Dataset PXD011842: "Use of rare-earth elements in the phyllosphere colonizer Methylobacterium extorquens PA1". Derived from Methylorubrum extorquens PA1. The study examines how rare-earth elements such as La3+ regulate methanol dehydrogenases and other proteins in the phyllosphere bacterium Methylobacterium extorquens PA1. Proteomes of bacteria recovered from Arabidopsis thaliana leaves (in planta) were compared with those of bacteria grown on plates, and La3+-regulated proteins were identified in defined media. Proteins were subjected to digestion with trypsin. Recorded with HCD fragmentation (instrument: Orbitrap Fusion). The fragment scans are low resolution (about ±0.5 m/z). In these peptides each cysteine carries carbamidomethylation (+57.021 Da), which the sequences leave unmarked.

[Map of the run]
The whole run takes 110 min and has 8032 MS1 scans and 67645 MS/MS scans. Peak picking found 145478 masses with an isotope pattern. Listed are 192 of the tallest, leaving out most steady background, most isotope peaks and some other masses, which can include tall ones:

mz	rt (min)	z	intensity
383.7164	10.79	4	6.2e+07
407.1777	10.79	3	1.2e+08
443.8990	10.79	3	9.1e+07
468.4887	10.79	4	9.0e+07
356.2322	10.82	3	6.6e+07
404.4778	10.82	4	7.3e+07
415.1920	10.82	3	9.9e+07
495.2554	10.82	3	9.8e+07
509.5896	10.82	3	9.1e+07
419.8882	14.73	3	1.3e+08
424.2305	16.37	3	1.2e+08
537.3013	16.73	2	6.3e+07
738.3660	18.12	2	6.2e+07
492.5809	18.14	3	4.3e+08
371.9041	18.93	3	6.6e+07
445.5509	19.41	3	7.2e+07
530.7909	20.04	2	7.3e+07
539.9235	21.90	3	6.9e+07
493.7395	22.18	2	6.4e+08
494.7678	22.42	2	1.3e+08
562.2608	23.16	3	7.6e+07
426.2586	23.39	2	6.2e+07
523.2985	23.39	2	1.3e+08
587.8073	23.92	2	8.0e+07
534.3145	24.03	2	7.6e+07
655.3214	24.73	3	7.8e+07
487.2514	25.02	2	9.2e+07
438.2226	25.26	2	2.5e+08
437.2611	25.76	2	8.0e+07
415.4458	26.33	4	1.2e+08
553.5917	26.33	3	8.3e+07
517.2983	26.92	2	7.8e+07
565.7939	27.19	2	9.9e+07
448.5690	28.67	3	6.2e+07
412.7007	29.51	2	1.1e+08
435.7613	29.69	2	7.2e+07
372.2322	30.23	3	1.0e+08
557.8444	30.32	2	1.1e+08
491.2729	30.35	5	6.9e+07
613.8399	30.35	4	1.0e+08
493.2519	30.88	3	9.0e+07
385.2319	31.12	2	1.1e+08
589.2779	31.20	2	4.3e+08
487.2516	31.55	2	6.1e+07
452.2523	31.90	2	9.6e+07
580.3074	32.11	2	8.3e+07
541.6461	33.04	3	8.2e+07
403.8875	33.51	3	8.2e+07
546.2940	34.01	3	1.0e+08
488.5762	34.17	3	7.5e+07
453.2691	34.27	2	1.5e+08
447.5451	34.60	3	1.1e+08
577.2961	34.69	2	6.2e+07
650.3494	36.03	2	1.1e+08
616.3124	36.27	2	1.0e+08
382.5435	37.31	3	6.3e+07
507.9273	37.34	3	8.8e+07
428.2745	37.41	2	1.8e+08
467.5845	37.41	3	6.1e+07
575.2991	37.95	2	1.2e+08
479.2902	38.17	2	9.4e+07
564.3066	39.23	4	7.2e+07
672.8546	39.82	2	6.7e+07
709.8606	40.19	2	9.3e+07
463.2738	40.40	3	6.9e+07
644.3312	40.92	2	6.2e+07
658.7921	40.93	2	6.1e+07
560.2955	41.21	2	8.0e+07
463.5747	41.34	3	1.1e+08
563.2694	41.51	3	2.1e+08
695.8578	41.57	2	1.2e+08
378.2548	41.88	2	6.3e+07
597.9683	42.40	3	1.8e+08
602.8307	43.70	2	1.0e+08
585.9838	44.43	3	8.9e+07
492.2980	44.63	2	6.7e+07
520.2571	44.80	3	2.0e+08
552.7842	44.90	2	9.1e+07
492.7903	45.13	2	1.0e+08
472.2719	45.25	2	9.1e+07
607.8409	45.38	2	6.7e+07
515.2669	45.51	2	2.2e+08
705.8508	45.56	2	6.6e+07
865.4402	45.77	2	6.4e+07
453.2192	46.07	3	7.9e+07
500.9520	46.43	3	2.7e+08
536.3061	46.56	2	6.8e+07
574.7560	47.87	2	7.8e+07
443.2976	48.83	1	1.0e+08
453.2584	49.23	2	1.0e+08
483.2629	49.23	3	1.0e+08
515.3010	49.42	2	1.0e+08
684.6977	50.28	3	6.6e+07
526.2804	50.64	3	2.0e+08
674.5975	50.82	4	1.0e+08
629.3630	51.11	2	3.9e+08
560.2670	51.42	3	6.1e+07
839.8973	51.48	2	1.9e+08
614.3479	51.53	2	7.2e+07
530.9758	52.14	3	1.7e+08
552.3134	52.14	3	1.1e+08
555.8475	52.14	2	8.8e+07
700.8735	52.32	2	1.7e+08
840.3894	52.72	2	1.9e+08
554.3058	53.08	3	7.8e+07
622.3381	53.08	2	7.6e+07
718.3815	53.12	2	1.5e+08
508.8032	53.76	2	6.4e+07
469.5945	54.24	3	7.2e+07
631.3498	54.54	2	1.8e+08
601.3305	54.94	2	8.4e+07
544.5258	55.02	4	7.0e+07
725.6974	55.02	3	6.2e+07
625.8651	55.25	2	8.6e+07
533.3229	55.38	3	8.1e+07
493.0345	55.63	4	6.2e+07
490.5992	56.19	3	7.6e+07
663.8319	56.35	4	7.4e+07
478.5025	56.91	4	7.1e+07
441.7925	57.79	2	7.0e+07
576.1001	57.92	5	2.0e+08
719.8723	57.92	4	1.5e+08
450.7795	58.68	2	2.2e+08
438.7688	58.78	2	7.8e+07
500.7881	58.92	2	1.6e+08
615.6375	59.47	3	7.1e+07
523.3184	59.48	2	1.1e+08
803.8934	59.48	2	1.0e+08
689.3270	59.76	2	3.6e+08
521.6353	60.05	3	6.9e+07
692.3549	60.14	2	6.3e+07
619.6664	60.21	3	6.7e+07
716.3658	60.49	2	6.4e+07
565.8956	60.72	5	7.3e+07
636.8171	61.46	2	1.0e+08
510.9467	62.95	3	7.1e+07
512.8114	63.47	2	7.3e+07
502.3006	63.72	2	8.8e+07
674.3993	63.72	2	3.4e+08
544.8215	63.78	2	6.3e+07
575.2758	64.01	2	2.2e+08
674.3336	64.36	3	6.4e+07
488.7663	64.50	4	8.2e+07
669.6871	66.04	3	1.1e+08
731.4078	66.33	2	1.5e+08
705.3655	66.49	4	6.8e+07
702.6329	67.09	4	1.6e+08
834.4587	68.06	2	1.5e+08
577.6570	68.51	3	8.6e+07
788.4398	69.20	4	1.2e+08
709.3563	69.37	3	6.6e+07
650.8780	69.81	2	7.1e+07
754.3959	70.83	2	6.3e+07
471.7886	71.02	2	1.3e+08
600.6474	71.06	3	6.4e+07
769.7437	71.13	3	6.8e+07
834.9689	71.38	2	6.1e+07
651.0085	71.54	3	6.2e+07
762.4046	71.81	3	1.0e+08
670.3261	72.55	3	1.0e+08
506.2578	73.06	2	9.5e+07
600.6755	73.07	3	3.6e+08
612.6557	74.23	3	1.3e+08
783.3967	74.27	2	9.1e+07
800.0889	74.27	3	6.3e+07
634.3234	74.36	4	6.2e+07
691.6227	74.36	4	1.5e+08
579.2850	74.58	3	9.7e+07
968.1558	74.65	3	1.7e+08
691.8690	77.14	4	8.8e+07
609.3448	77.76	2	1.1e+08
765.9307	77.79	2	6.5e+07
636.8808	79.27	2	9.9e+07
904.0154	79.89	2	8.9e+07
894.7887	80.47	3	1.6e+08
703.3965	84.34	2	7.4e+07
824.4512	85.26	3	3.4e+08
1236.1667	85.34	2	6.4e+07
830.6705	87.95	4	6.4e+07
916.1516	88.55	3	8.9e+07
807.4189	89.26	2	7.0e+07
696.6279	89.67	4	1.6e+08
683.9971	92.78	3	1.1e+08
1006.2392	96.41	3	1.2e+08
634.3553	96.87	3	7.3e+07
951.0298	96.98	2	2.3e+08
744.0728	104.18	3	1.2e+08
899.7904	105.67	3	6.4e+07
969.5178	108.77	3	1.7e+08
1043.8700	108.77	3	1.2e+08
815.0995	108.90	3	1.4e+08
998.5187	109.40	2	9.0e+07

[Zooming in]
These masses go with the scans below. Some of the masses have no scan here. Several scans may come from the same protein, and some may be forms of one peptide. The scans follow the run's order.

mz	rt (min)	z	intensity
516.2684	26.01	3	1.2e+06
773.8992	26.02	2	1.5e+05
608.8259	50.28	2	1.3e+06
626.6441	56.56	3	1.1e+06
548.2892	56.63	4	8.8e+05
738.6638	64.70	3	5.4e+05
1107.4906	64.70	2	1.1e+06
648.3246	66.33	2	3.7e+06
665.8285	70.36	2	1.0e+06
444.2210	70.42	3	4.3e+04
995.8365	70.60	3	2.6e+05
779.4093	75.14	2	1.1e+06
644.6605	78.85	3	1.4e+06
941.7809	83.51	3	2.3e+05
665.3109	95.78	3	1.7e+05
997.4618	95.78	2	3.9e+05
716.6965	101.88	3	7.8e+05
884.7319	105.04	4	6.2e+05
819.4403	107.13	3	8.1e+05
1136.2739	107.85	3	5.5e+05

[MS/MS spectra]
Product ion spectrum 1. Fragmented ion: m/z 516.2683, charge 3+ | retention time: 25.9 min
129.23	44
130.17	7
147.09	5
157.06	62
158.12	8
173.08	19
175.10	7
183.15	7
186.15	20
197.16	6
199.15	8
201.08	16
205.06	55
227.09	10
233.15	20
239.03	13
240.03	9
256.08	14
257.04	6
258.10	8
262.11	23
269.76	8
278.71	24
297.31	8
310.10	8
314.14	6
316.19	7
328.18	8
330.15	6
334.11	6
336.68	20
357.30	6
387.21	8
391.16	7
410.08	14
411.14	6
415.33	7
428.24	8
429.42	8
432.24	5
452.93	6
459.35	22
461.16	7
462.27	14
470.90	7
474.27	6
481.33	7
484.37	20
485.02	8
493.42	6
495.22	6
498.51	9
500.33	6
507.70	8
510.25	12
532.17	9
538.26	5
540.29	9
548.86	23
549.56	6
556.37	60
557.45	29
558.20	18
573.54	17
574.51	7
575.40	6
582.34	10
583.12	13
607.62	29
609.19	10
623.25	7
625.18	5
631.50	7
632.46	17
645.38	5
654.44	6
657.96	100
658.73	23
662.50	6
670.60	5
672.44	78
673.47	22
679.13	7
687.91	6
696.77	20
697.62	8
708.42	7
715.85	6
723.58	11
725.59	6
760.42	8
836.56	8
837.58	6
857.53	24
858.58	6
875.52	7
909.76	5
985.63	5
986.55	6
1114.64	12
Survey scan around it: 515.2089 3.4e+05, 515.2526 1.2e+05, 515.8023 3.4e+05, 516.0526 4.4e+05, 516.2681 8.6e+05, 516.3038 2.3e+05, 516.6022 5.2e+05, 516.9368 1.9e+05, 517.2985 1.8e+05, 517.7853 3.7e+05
Ranking:
* TMTVEQGKPLAESR (confidence 99%)
From: NAD-dependent succinate-semialdehyde dehydrogenase (KEC54_23575, A0AAX3WCX7, Methylorubrum extorquens)
Fragment ions: 157.06 [y1-H2O] | 175.10 [y1] | 205.06 [a2] | 233.15 [b2] | 262.11 [y2] | 316.19 [b3-H2O] | 334.11 [b3] | 391.16 [y3] | 415.33 [b4-H2O] | 429.42 [y8++ or b8-H2O++] | 462.27 [y4] | 493.42 [y9++] | 607.62 [y11++] | 654.44 [y6-H2O] | 657.96 [y12++] | 672.44 [y6] | 673.47 [y6 iso1] | 723.58 [y13++] | 857.53 [y8] | 858.58 [y8 iso1] | 875.52 [b8] | 985.63 [y9] | 1114.64 [y10]

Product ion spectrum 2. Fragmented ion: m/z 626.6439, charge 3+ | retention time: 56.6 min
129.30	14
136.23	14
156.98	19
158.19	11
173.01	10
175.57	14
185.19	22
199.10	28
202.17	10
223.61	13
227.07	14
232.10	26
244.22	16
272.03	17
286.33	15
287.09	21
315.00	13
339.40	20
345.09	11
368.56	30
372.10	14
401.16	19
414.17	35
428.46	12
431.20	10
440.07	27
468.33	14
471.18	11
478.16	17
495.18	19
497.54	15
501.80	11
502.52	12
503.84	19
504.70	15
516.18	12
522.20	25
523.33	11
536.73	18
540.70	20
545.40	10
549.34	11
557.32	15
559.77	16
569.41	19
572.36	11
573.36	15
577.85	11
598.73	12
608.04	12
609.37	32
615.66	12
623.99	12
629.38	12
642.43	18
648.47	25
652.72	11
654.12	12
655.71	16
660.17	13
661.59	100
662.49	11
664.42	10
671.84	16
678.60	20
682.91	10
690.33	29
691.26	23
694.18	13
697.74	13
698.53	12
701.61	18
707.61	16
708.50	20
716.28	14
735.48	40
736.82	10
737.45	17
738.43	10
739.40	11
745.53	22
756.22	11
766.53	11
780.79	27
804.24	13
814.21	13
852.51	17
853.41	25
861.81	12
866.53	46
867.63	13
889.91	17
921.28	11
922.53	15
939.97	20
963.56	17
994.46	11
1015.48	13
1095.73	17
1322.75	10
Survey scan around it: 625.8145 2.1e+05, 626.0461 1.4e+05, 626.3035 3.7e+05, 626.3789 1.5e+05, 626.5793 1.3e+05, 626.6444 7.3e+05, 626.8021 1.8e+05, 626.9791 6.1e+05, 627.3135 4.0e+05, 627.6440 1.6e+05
Ranking:
* VGDGLDPETQMGPLVHGR (confidence 99%)
From: NAD-dependent succinate-semialdehyde dehydrogenase (KEC54_23575, A0AAX3WCX7, Methylorubrum extorquens)
Fragment ions: 232.10 [y2] | 244.22 [a3] | 272.03 [b3] | 368.56 [y7++] | 468.33 [y4] | 557.32 [b6] | 572.36 [b11++] | 661.59 [y12++] | 678.60 [y6] | 735.48 [y7] | 804.24 [y15++] | 852.51 [b17++ or y16-H2O++] | 861.81 [y16++] | 866.53 [y8] | 867.63 [y8 iso1] | 889.91 [y17++] | 994.46 [y9 or b10-H2O] | 1095.73 [y10]

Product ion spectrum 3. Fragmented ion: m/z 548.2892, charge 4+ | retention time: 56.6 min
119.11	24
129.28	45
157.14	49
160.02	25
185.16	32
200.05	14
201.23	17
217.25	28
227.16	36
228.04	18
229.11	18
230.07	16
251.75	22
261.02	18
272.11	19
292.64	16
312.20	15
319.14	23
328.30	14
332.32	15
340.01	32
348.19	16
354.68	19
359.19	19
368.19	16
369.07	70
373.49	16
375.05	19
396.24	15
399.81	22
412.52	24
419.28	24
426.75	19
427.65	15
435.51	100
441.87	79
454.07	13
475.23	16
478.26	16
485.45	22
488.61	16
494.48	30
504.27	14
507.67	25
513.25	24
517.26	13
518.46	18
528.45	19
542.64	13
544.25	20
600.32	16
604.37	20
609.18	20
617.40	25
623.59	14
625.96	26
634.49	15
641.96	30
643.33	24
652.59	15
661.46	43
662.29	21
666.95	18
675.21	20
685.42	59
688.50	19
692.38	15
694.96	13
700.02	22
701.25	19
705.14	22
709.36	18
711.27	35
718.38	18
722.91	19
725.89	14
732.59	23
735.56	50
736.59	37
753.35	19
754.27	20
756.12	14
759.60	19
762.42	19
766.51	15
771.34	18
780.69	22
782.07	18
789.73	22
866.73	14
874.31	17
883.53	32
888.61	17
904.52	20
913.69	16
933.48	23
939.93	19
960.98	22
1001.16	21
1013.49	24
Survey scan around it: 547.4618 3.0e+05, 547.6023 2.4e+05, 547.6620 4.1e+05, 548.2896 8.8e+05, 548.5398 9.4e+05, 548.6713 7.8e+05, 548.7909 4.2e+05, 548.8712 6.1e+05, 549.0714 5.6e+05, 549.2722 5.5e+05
Against scan 2, the neutral mass is about 312.22 Da heavier. The peaks in common include scan 2's y7, y8 and y12++.
Ranking:
* ALKVGDGLDPETQMGPLVHGR (confidence 98%)
From: NAD-dependent succinate-semialdehyde dehydrogenase (KEC54_23575, A0AAX3WCX7, Methylorubrum extorquens)
Fragment ions: 185.16 [b2] | 340.01 [y6++] | 369.07 [y3] | 435.51 [b9++] | 661.46 [y12++] | 735.56 [y7] | 866.73 [y8]

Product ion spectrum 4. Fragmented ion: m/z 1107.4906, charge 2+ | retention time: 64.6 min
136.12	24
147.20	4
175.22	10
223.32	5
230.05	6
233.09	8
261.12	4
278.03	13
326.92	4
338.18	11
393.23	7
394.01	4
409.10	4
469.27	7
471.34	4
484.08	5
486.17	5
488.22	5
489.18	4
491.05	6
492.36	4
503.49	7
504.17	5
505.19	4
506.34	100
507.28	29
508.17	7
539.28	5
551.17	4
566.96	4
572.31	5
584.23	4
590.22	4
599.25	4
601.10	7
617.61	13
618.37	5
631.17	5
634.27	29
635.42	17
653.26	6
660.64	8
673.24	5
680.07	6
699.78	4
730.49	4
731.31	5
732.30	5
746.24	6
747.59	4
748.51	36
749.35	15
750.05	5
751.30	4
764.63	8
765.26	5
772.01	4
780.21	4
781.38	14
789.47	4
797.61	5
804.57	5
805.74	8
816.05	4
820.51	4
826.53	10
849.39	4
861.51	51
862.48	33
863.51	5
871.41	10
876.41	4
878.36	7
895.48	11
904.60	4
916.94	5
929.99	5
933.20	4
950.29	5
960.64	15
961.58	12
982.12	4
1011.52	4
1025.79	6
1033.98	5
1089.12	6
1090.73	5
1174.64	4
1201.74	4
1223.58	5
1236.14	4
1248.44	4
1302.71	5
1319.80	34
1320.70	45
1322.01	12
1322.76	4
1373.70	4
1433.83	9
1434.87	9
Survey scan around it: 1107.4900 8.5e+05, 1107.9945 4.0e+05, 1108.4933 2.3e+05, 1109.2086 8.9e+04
Ranking:
* YNDDGSENPDFVLNQPAYR (confidence 99%)
From: 3-isopropylmalate dehydratase small subunit (leuD, A9VZG4, Methylorubrum extorquens)
Fragment ions: 175.22 [y1] | 261.12 [b2-NH3] | 278.03 [b2] | 338.18 [y2] | 393.23 [b3] | 506.34 [y4] | 507.28 [y4 iso1] | 634.27 [b6-H2O] | 730.49 [y6-H2O] | 748.51 [y6] | 749.35 [y6 iso1] | 781.38 [b7] | 861.51 [y7] | 862.48 [y7 iso1] | 878.36 [b8-NH3] | 895.48 [b8] | 960.64 [y8] | 961.58 [y8 iso1] | 1090.73 [y9-NH3] | 1302.71 [y11-NH3] | 1319.80 [y11] | 1433.83 [y12] | 1434.87 [y12 iso1]

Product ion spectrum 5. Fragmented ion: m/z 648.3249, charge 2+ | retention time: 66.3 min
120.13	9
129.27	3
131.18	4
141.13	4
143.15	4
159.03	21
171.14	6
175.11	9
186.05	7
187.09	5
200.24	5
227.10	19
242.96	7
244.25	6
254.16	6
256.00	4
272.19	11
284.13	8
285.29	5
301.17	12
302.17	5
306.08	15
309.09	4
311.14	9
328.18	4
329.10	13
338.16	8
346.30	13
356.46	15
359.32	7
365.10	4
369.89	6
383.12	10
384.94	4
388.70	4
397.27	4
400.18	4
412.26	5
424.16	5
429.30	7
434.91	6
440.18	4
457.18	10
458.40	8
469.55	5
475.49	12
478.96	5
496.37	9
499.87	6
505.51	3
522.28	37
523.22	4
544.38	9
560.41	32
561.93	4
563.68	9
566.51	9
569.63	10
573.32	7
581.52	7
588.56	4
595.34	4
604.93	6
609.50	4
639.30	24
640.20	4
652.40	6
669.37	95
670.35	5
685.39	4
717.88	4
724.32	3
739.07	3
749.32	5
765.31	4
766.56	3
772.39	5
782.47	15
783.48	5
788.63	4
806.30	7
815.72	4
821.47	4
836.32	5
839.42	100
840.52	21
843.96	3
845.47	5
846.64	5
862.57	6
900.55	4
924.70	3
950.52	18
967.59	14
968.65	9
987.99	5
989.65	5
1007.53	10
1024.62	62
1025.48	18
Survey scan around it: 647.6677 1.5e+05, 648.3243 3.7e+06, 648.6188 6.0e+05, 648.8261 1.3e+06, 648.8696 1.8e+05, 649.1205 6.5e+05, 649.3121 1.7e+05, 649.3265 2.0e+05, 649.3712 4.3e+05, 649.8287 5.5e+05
Ranking:
* TGLGQGLFSEMR (confidence 99%)
From: 3-isopropylmalate dehydratase small subunit (leuD, A9VZG4, Methylorubrum extorquens)
Fragment ions: 120.13 [F immonium] | 131.18 [a2] | 141.13 [b2-H2O] | 159.03 [b2] | 175.11 [y1] | 244.25 [a3] | 254.16 [b3-H2O] | 272.19 [b3] | 301.17 [a4] | 306.08 [y2] | 311.14 [b4-H2O] | 329.10 [b4] | 429.30 [a5] | 440.18 [b5-NH3] | 457.18 [b5] | 475.49 [y8-H2O++] | 496.37 [b6-H2O] | 522.28 [y4] | 523.22 [y4 iso1] | 560.41 [y10-H2O++] | 569.63 [y10++] | 639.30 [parent-H2O++] | 669.37 [y5] | 670.35 [y5 iso1] | 782.47 [y6] | 783.48 [y6 iso1] | 821.47 [y7-H2O] | 839.42 [y7] | 840.52 [y7 iso1] | 950.52 [y8-NH3] | 967.59 [y8] | 968.65 [y8 iso1] | 1007.53 [y9-NH3] | 1024.62 [y9] | 1025.48 [y9 iso1]

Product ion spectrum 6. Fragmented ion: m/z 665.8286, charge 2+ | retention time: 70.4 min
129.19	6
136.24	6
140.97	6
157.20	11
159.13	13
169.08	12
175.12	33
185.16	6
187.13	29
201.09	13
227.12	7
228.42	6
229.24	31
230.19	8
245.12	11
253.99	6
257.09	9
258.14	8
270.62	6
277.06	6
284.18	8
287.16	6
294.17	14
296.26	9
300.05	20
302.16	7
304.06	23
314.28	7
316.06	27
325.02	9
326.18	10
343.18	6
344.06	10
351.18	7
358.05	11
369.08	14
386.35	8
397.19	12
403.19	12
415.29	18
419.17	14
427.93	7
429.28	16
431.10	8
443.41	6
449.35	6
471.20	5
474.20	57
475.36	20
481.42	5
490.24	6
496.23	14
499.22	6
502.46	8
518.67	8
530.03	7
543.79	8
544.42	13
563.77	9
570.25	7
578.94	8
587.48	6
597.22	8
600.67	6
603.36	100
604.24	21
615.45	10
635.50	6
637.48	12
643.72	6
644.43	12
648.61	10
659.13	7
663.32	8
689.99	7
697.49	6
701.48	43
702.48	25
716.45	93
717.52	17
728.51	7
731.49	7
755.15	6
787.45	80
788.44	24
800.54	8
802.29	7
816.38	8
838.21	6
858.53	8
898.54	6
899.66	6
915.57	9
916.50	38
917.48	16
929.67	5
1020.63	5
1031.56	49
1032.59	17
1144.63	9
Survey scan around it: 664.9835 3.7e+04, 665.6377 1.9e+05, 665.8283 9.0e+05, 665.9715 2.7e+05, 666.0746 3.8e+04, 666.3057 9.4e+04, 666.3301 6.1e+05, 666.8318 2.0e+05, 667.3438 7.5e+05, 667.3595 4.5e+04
Ranking:
* ADLDEALEAVER (confidence 99%)
From: NAD-dependent succinate-semialdehyde dehydrogenase (KEC54_23575, A0AAX3WCX7, Methylorubrum extorquens)
Fragment ions: 157.20 [y1-H2O] | 159.13 [a2] | 169.08 [b2-H2O] | 175.12 [y1] | 187.13 [b2] | 287.16 [y2-NH3] | 300.05 [b3] | 304.06 [y2] | 397.19 [b4-H2O] | 403.19 [y3] | 415.29 [b4] | 474.20 [y4] | 475.36 [y4 iso1] | 597.22 [b6-H2O] | 603.36 [y5] | 604.24 [y5 iso1] | 716.45 [y6] | 717.52 [y6 iso1] | 728.51 [b7] | 787.45 [y7] | 788.44 [y7 iso1] | 898.54 [y8-H2O] | 916.50 [y8] | 917.48 [y8 iso1] | 1031.56 [y9] | 1032.59 [y9 iso1] | 1144.63 [y10]

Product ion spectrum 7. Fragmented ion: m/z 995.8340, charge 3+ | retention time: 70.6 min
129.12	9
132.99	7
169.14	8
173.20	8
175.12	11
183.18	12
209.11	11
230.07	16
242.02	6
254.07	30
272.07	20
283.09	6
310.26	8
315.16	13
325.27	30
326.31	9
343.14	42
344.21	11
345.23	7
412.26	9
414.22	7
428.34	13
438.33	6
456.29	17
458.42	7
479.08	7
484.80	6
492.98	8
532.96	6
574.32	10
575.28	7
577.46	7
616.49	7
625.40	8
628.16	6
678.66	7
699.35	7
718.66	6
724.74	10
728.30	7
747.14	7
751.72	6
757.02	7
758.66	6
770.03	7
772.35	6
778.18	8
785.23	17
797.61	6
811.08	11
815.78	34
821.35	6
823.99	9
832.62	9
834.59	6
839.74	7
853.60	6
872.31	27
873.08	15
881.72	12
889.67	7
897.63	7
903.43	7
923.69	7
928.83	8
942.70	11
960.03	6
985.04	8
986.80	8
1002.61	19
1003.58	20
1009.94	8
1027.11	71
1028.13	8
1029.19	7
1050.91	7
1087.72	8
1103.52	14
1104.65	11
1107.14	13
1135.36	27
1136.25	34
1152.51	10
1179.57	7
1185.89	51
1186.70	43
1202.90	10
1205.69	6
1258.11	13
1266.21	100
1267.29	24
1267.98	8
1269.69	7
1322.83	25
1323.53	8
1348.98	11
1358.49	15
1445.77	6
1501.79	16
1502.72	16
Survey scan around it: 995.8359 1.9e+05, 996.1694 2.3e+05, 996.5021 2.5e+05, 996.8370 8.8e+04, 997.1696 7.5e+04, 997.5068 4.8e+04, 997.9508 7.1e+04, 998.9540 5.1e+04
Ranking:
* LSAALCTGCPVILKGPEDTPASCAELVR (confidence 99%)
From: NAD-dependent succinate-semialdehyde dehydrogenase (KEC54_23575, A0AAX3WCX7, Methylorubrum extorquens)
Fragment ions: 173.20 [a2] | 175.12 [y1] | 183.18 [b2-H2O] | 254.07 [b3-H2O] | 272.07 [b3] | 315.16 [a4] | 325.27 [b4-H2O] | 343.14 [b4] | 428.34 [a5] | 438.33 [b5-H2O] | 456.29 [b5] | 616.49 [b6] | 699.35 [b7-H2O] | 811.08 [b16-H2O++] | 815.78 [y15++] | 834.59 [y7] | 872.31 [y16++] | 1002.61 [y9] | 1103.52 [y10] | 1104.65 [y10 iso1] | 1135.36 [y21++] | 1185.89 [y22++] | 1501.79 [y14] | 1502.72 [y14 iso1]

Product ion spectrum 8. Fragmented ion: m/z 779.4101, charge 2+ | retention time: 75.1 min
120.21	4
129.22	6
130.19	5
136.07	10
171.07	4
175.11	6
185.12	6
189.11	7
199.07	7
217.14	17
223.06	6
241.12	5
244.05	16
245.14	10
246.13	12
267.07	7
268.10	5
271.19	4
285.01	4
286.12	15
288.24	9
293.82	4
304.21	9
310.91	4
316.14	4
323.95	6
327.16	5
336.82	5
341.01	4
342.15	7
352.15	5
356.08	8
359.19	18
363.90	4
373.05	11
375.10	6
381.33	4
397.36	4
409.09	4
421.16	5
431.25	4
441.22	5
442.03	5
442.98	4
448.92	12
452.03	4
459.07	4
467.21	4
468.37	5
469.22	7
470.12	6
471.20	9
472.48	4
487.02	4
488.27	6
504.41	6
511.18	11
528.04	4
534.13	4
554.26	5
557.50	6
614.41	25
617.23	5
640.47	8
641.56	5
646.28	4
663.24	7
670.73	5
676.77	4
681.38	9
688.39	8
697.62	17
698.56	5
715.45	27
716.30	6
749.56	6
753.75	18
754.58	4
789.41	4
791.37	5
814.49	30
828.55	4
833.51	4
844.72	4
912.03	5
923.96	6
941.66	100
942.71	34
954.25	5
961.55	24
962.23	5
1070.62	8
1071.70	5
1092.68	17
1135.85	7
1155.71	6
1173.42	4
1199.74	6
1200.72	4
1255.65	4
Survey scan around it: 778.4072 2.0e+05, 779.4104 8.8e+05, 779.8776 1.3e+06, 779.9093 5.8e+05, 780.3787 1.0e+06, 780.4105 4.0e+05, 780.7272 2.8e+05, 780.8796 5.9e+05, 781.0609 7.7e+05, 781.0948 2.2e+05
Ranking:
* IMNEEPFGPIAAIR (confidence 99%)
From: NAD-dependent succinate-semialdehyde dehydrogenase (KEC54_23575, A0AAX3WCX7, Methylorubrum extorquens)
Fragment ions: 120.21 [F immonium] | 175.11 [y1] | 217.14 [a2] | 245.14 [b2] | 271.19 [y2-NH3] | 288.24 [y2] | 359.19 [b3 or y3] | 471.20 [b4-NH3] | 488.27 [b4] | 617.23 [b5] | 640.47 [y6] | 697.62 [y7] | 698.56 [y7 iso1] | 941.66 [y9] | 942.71 [y9 iso1] | 1070.62 [y10] | 1071.70 [y10 iso1]

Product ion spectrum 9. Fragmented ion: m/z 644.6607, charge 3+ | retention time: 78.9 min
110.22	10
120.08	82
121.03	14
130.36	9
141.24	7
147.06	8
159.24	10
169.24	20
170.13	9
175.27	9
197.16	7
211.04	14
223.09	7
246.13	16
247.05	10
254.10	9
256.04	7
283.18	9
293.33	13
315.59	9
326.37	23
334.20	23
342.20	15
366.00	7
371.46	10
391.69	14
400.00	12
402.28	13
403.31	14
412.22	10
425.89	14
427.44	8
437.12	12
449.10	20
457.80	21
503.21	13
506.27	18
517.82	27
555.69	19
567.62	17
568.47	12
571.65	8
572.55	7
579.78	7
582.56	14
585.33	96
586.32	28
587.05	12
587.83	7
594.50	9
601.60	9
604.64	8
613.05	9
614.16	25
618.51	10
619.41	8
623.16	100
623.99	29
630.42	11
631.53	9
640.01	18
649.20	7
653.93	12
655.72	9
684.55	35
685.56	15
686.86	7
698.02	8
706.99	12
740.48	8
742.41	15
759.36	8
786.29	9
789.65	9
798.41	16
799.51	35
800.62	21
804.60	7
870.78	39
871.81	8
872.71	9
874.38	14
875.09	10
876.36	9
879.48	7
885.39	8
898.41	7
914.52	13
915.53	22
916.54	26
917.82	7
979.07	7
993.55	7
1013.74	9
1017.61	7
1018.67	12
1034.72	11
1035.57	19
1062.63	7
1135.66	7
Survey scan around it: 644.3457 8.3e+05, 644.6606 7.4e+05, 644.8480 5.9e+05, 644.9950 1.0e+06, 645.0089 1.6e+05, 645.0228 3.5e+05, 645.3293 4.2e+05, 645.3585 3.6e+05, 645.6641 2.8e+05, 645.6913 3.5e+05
Ranking:
* GHFFEPTVFADVPLEAR (confidence 99%)
From: NAD-dependent succinate-semialdehyde dehydrogenase (KEC54_23575, A0AAX3WCX7, Methylorubrum extorquens)
Fragment ions: 110.22 [H immonium] | 120.08 [F immonium] | 175.27 [y1] | 246.13 [y2] | 342.20 [b3] | 567.62 [b10++] | 585.33 [y5] | 586.32 [y5 iso1] | 618.51 [b5] | 684.55 [y6] | 685.56 [y6 iso1] | 798.41 [b7-H2O] | 799.51 [y7] | 800.62 [y7 iso1] | 870.78 [y8 or b16-H2O++] | 879.48 [b16++] | 915.53 [b8] | 1017.61 [y9] | 1062.63 [b9]

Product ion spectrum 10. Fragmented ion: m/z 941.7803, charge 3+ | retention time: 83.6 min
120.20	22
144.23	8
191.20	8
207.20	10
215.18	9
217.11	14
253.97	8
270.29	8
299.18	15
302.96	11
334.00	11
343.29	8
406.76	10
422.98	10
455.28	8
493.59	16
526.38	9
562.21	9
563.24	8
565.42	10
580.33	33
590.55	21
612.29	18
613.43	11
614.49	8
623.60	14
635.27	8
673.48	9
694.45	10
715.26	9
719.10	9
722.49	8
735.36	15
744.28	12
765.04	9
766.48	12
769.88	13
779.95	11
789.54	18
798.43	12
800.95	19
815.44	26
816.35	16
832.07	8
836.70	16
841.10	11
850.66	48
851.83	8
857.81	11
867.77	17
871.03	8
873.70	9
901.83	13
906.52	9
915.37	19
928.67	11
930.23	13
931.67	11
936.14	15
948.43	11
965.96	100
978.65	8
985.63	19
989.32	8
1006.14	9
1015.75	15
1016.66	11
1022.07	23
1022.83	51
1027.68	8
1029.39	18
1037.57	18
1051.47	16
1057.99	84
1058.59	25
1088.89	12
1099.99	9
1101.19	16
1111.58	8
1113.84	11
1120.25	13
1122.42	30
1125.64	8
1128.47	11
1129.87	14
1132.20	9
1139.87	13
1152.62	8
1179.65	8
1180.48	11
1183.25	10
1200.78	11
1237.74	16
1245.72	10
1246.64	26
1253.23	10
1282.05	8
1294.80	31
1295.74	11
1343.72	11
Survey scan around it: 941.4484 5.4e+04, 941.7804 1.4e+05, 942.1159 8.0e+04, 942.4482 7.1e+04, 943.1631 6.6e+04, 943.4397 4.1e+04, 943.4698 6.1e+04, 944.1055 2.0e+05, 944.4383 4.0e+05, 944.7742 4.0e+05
Ranking:
* FSDDDEALTEAN[Deamidated]RLPYGLAAYAYTR (confidence 45%)
* FSDDDEALTEANRLPYGLAAYAYTR via the M+1 peak (confidence 30%)
From: NAD-dependent succinate-semialdehyde dehydrogenase (KEC54_23575, A0AAX3WCX7, Methylorubrum extorquens), if the peptide is right
Fragment ions, assuming the first: 120.20 [F immonium] | 207.20 [a2] | 217.11 [b2-H2O] | 580.33 [b5] | 623.60 [y11++] | 673.48 [y5] | 744.28 [y6] | 798.43 [y7-NH3] | 815.44 [y7] | 816.35 [y7 iso1] | 850.66 [y15++] | 928.67 [y8] | 936.14 [parent-H2O+++] | 948.43 [b17++] | 965.96 [y17++] | 985.63 [y9] | 1022.83 [y18++] | 1057.99 [y19++] | 1180.48 [y21++] | 1237.74 [y22++] | 1245.72 [y11] | 1294.80 [y23++]

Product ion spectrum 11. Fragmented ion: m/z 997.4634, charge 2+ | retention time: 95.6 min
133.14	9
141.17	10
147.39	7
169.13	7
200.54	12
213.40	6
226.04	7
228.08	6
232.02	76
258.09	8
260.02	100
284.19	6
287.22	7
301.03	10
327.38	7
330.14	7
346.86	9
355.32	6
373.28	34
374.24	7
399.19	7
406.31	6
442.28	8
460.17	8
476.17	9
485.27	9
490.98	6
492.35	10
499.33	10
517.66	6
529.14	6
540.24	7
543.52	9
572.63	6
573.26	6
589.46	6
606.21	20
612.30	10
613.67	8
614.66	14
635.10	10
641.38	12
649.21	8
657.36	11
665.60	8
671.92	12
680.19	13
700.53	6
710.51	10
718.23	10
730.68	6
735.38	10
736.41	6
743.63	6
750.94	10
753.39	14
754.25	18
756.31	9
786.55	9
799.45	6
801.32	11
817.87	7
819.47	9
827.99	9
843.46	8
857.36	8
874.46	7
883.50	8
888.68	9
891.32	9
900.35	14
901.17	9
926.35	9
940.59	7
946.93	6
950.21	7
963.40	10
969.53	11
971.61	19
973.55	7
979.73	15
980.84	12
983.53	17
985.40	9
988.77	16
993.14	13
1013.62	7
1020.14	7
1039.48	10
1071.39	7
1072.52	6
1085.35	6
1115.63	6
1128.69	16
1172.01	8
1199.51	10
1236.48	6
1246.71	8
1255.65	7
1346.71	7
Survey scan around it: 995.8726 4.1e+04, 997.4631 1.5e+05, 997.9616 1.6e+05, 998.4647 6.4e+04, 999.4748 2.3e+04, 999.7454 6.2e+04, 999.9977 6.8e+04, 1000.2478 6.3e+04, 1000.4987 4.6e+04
Ranking:
* CVISTSFADIFFNNCAK (confidence 99%)
From: 3-isopropylmalate dehydratase small subunit (leuD, A9VZG4, Methylorubrum extorquens)
Fragment ions: 133.14 [a1] | 232.02 [a2] | 260.02 [b2] | 355.32 [b3-H2O] | 373.28 [b3] | 374.24 [b3 iso1] | 442.28 [b4-H2O] | 460.17 [b4] | 492.35 [y4] | 606.21 [y5] | 735.38 [y6-H2O] | 753.39 [y6] | 883.50 [y7-NH3] | 900.35 [y7] | 901.17 [y7 iso1] | 963.40 [b9-H2O] | 988.77 [parent-H2O++] | 1013.62 [y8] | 1128.69 [y9] | 1199.51 [y10] | 1346.71 [y11]

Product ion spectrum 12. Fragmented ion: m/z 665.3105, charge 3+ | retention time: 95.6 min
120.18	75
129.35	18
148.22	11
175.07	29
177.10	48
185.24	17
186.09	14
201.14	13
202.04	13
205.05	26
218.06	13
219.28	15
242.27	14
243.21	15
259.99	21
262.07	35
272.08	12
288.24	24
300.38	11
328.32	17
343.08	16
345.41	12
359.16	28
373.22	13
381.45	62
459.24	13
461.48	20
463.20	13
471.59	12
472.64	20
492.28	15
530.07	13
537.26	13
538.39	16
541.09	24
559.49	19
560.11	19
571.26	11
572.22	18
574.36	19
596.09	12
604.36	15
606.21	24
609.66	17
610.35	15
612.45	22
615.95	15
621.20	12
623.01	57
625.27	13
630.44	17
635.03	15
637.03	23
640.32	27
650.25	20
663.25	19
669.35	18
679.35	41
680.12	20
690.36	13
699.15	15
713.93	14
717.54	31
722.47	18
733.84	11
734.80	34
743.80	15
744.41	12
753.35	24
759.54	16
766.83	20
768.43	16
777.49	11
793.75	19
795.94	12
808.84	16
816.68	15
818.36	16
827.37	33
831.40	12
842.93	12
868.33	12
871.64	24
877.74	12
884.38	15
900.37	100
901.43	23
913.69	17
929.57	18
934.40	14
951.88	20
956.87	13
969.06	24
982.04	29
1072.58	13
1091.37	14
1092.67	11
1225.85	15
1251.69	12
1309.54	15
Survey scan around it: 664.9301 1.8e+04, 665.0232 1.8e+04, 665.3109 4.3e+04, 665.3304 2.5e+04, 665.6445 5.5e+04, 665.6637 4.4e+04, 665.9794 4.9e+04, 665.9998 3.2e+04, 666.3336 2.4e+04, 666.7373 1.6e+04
Same neutral mass as scan 11, at another charge and at about the same time. Shared peaks include scan 11's b2, b3, y4, y5, y6 and y7.
Ranking:
* CVISTSFADIFFNNCAK (confidence 99%)
From: 3-isopropylmalate dehydratase small subunit (leuD, A9VZG4, Methylorubrum extorquens)
Fragment ions: 120.18 [F immonium] | 218.06 [y2] | 259.99 [b2] | 373.22 [b3] | 492.28 [y4] | 606.21 [y5] | 621.20 [b11++] | 717.54 [y12++] | 753.35 [y6] | 808.84 [b14++] | 900.37 [y7] | 901.43 [y7 iso1]

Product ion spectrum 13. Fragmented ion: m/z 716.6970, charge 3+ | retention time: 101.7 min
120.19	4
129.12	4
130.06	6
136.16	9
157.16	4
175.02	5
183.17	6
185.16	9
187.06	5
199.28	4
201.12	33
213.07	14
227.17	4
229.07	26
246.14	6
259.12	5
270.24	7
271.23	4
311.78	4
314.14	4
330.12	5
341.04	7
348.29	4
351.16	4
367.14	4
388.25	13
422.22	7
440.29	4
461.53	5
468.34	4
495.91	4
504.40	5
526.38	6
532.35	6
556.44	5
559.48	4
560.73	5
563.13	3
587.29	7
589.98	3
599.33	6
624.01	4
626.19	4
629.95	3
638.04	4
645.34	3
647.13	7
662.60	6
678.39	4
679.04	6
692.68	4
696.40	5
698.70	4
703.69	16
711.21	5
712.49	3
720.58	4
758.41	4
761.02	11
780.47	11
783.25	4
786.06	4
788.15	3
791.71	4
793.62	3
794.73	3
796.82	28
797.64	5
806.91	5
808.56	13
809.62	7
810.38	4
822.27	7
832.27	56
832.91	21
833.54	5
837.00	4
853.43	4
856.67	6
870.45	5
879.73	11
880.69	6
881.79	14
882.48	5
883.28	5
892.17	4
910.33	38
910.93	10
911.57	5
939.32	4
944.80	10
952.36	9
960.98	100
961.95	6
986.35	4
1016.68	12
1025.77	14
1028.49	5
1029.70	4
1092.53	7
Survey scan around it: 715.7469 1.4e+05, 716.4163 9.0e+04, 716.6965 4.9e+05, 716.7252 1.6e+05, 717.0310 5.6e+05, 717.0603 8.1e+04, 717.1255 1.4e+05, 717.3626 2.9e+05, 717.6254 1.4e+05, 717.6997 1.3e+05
Ranking:
* VETGVAADIIEWFAEEGRR (confidence 99%)
From: NAD-dependent succinate-semialdehyde dehydrogenase (KEC54_23575, A0AAX3WCX7, Methylorubrum extorquens)
Fragment ions: 120.19 [F immonium] | 201.12 [a2] | 229.07 [b2] | 330.12 [b3] | 388.25 [y3] | 703.69 [y11++] | 761.02 [y12++] | 796.82 [y13++] | 832.27 [y14++] | 881.79 [y15++] | 910.33 [y16++] | 960.98 [y17++]

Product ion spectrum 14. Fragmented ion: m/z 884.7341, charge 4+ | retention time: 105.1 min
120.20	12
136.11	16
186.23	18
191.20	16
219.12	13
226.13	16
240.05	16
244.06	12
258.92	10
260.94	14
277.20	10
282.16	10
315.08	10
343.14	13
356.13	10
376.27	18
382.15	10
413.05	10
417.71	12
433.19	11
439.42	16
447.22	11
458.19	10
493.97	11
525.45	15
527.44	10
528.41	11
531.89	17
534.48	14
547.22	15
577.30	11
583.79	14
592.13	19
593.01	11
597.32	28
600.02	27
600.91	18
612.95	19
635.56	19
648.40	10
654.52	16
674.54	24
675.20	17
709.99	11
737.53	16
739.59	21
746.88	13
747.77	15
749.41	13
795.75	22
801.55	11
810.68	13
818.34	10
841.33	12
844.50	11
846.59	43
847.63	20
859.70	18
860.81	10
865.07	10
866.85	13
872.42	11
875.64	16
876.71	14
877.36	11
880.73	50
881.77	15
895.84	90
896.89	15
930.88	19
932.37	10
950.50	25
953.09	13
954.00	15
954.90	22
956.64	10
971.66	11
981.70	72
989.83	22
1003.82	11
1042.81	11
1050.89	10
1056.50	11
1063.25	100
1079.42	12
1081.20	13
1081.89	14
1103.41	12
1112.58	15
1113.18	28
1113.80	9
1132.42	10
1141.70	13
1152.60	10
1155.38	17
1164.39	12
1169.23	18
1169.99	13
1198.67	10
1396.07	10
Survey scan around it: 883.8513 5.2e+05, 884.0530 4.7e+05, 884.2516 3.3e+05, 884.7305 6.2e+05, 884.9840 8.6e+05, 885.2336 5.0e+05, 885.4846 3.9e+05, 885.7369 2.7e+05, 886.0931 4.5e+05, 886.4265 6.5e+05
Ranking:
* AFLDAGVPGDALALVYGDPAEISGYLIPHPVIRK via the M+1 peak (confidence 90%)
From: NAD-dependent succinate-semialdehyde dehydrogenase (KEC54_23575, A0AAX3WCX7, Methylorubrum extorquens)
Fragment ions: 120.20 [F immonium] | 136.11 [Y immonium] | 191.20 [a2] | 219.12 [b2] | 447.22 [b4] | 749.41 [y6] | 846.59 [y7] | 847.63 [y7 iso1] | 895.84 [y16++] | 953.09 [y17++] | 981.70 [y18++] | 1063.25 [y19++] | 1112.58 [y20++] | 1169.23 [y21++] | 1198.67 [b13]

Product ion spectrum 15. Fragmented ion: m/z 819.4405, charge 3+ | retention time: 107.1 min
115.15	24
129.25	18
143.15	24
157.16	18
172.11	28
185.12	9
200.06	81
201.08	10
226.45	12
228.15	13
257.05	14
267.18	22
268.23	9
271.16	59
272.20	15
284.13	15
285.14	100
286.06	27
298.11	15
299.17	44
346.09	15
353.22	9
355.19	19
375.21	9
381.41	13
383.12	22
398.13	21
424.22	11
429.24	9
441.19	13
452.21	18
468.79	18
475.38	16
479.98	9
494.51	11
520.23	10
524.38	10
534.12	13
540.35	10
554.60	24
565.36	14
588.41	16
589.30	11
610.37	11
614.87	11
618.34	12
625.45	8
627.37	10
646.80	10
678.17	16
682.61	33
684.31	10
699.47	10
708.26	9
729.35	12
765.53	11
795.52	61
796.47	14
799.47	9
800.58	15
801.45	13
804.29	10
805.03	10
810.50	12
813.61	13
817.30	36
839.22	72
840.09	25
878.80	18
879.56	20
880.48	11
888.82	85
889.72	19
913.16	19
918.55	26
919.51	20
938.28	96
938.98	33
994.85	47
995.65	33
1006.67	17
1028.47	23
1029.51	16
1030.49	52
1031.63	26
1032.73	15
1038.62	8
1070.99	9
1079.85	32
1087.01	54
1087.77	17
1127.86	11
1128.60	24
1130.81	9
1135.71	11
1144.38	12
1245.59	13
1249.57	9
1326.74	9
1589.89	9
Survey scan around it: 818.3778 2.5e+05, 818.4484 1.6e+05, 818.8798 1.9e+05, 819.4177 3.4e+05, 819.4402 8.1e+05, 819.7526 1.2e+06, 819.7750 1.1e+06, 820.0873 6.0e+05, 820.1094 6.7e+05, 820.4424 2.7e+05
Ranking:
* NGILAIVVSPEDLEKLFQDAER (confidence 99%)
From: 3-isopropylmalate dehydratase small subunit (leuD, A9VZG4, Methylorubrum extorquens)
Fragment ions: 157.16 [y1-H2O] | 172.11 [b2] | 267.18 [b3-H2O] | 285.14 [b3] | 375.21 [y3] | 398.13 [b4] | 452.21 [b5-NH3] | 565.36 [b6-NH3] | 618.34 [y5] | 682.61 [y11++] | 765.53 [y6] | 795.52 [y13++] | 813.61 [parent-H2O+++] | 839.22 [y14++] | 888.82 [y15++] | 938.28 [y16++] | 994.85 [y17++] | 1006.67 [y8] | 1030.49 [y18++] | 1087.01 [y19++] | 1135.71 [y9] | 1589.89 [y13]

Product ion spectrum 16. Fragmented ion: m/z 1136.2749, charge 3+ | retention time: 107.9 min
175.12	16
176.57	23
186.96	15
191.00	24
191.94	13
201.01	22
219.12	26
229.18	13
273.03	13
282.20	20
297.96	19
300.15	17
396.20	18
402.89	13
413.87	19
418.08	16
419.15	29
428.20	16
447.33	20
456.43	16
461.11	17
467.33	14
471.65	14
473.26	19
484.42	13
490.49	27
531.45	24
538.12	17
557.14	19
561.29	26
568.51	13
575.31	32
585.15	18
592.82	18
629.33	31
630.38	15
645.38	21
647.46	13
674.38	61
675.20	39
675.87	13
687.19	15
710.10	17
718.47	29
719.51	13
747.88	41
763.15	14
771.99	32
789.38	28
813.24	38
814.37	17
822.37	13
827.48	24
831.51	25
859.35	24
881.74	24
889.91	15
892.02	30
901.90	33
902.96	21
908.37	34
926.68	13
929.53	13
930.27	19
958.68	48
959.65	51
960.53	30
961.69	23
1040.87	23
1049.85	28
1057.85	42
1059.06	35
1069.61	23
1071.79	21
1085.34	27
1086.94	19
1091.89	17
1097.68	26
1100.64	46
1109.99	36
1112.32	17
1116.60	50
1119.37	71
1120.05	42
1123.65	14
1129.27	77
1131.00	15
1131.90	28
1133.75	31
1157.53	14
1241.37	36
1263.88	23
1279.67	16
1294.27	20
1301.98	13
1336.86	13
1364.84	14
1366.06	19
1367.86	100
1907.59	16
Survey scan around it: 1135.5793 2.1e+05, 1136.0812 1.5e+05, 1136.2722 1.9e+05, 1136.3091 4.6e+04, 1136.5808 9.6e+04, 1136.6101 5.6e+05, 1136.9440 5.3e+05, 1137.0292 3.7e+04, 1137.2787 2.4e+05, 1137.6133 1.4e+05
Ranking:
* AFLDAGVPGDALALVYGDPAEISGYLIPHPVIR (confidence 90%)
From: NAD-dependent succinate-semialdehyde dehydrogenase (KEC54_23575, A0AAX3WCX7, Methylorubrum extorquens)
Fragment ions: 175.12 [y1] | 191.00 [a2] | 201.01 [b2-H2O] | 219.12 [b2] | 447.33 [b4] | 467.33 [y4-NH3] | 484.42 [y4] | 575.31 [b6] | 674.38 [b7] | 718.47 [y6] | 719.51 [y6 iso1] | 822.37 [y23+++] | 831.51 [y7] | 926.68 [y8-H2O] | 1069.61 [b22-H2O++] | 1279.67 [b26-H2O++] | 1364.84 [y12]

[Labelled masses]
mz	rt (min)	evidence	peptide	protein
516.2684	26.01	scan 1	TMTVEQGKPLAESR	NAD-dependent succinate-semialdehyde dehydrogenase (A0AAX3WCX7)
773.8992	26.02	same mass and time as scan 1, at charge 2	TMTVEQGKPLAESR	NAD-dependent succinate-semialdehyde dehydrogenase (A0AAX3WCX7)
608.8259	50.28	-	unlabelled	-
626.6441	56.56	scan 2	VGDGLDPETQMGPLVHGR	NAD-dependent succinate-semialdehyde dehydrogenase (A0AAX3WCX7)
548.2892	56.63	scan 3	ALKVGDGLDPETQMGPLVHGR	NAD-dependent succinate-semialdehyde dehydrogenase (A0AAX3WCX7)
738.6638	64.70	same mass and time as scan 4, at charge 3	YNDDGSENPDFVLNQPAYR	leuD
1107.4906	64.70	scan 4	YNDDGSENPDFVLNQPAYR	leuD
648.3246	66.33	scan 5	TGLGQGLFSEMR	leuD
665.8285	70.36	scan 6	ADLDEALEAVER	NAD-dependent succinate-semialdehyde dehydrogenase (A0AAX3WCX7)
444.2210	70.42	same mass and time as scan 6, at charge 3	ADLDEALEAVER	NAD-dependent succinate-semialdehyde dehydrogenase (A0AAX3WCX7)
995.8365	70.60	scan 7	LSAALCTGCPVILKGPEDTPASCAELVR	NAD-dependent succinate-semialdehyde dehydrogenase (A0AAX3WCX7)
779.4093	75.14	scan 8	IMNEEPFGPIAAIR	NAD-dependent succinate-semialdehyde dehydrogenase (A0AAX3WCX7)
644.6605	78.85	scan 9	GHFFEPTVFADVPLEAR	NAD-dependent succinate-semialdehyde dehydrogenase (A0AAX3WCX7)
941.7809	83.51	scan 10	FSDDDEALTEAN[Deamidated]RLPYGLAAYAYTR (only a guess)	NAD-dependent succinate-semialdehyde dehydrogenase (A0AAX3WCX7), if the peptide is right
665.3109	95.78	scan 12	CVISTSFADIFFNNCAK	leuD
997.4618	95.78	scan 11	CVISTSFADIFFNNCAK	leuD
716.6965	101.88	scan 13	VETGVAADIIEWFAEEGRR	NAD-dependent succinate-semialdehyde dehydrogenase (A0AAX3WCX7)
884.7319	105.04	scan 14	AFLDAGVPGDALALVYGDPAEISGYLIPHPVIRK via the M+1 peak	NAD-dependent succinate-semialdehyde dehydrogenase (A0AAX3WCX7)
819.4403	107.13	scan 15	NGILAIVVSPEDLEKLFQDAER	leuD
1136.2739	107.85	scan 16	AFLDAGVPGDALALVYGDPAEISGYLIPHPVIR	NAD-dependent succinate-semialdehyde dehydrogenase (A0AAX3WCX7)

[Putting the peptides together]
- Scans 1, 2, 3, 6, 7, 8, 9, 13, 14 and 16: 10 peptides of NAD-dependent succinate-semialdehyde dehydrogenase (KEC54_23575, A0AAX3WCX7, Methylorubrum extorquens). These scans cover residues 42-53, 87-119, 161-222, 309-329 and 359-389 of its 477 residues. Scan 10 may belong here too.
- Scans 4, 5, 11, 12 and 15: 4 peptides of 3-isopropylmalate dehydratase small subunit (leuD, A9VZG4, Methylorubrum extorquens). These scans cover residues 36-66 and 97-135 of its 201 residues.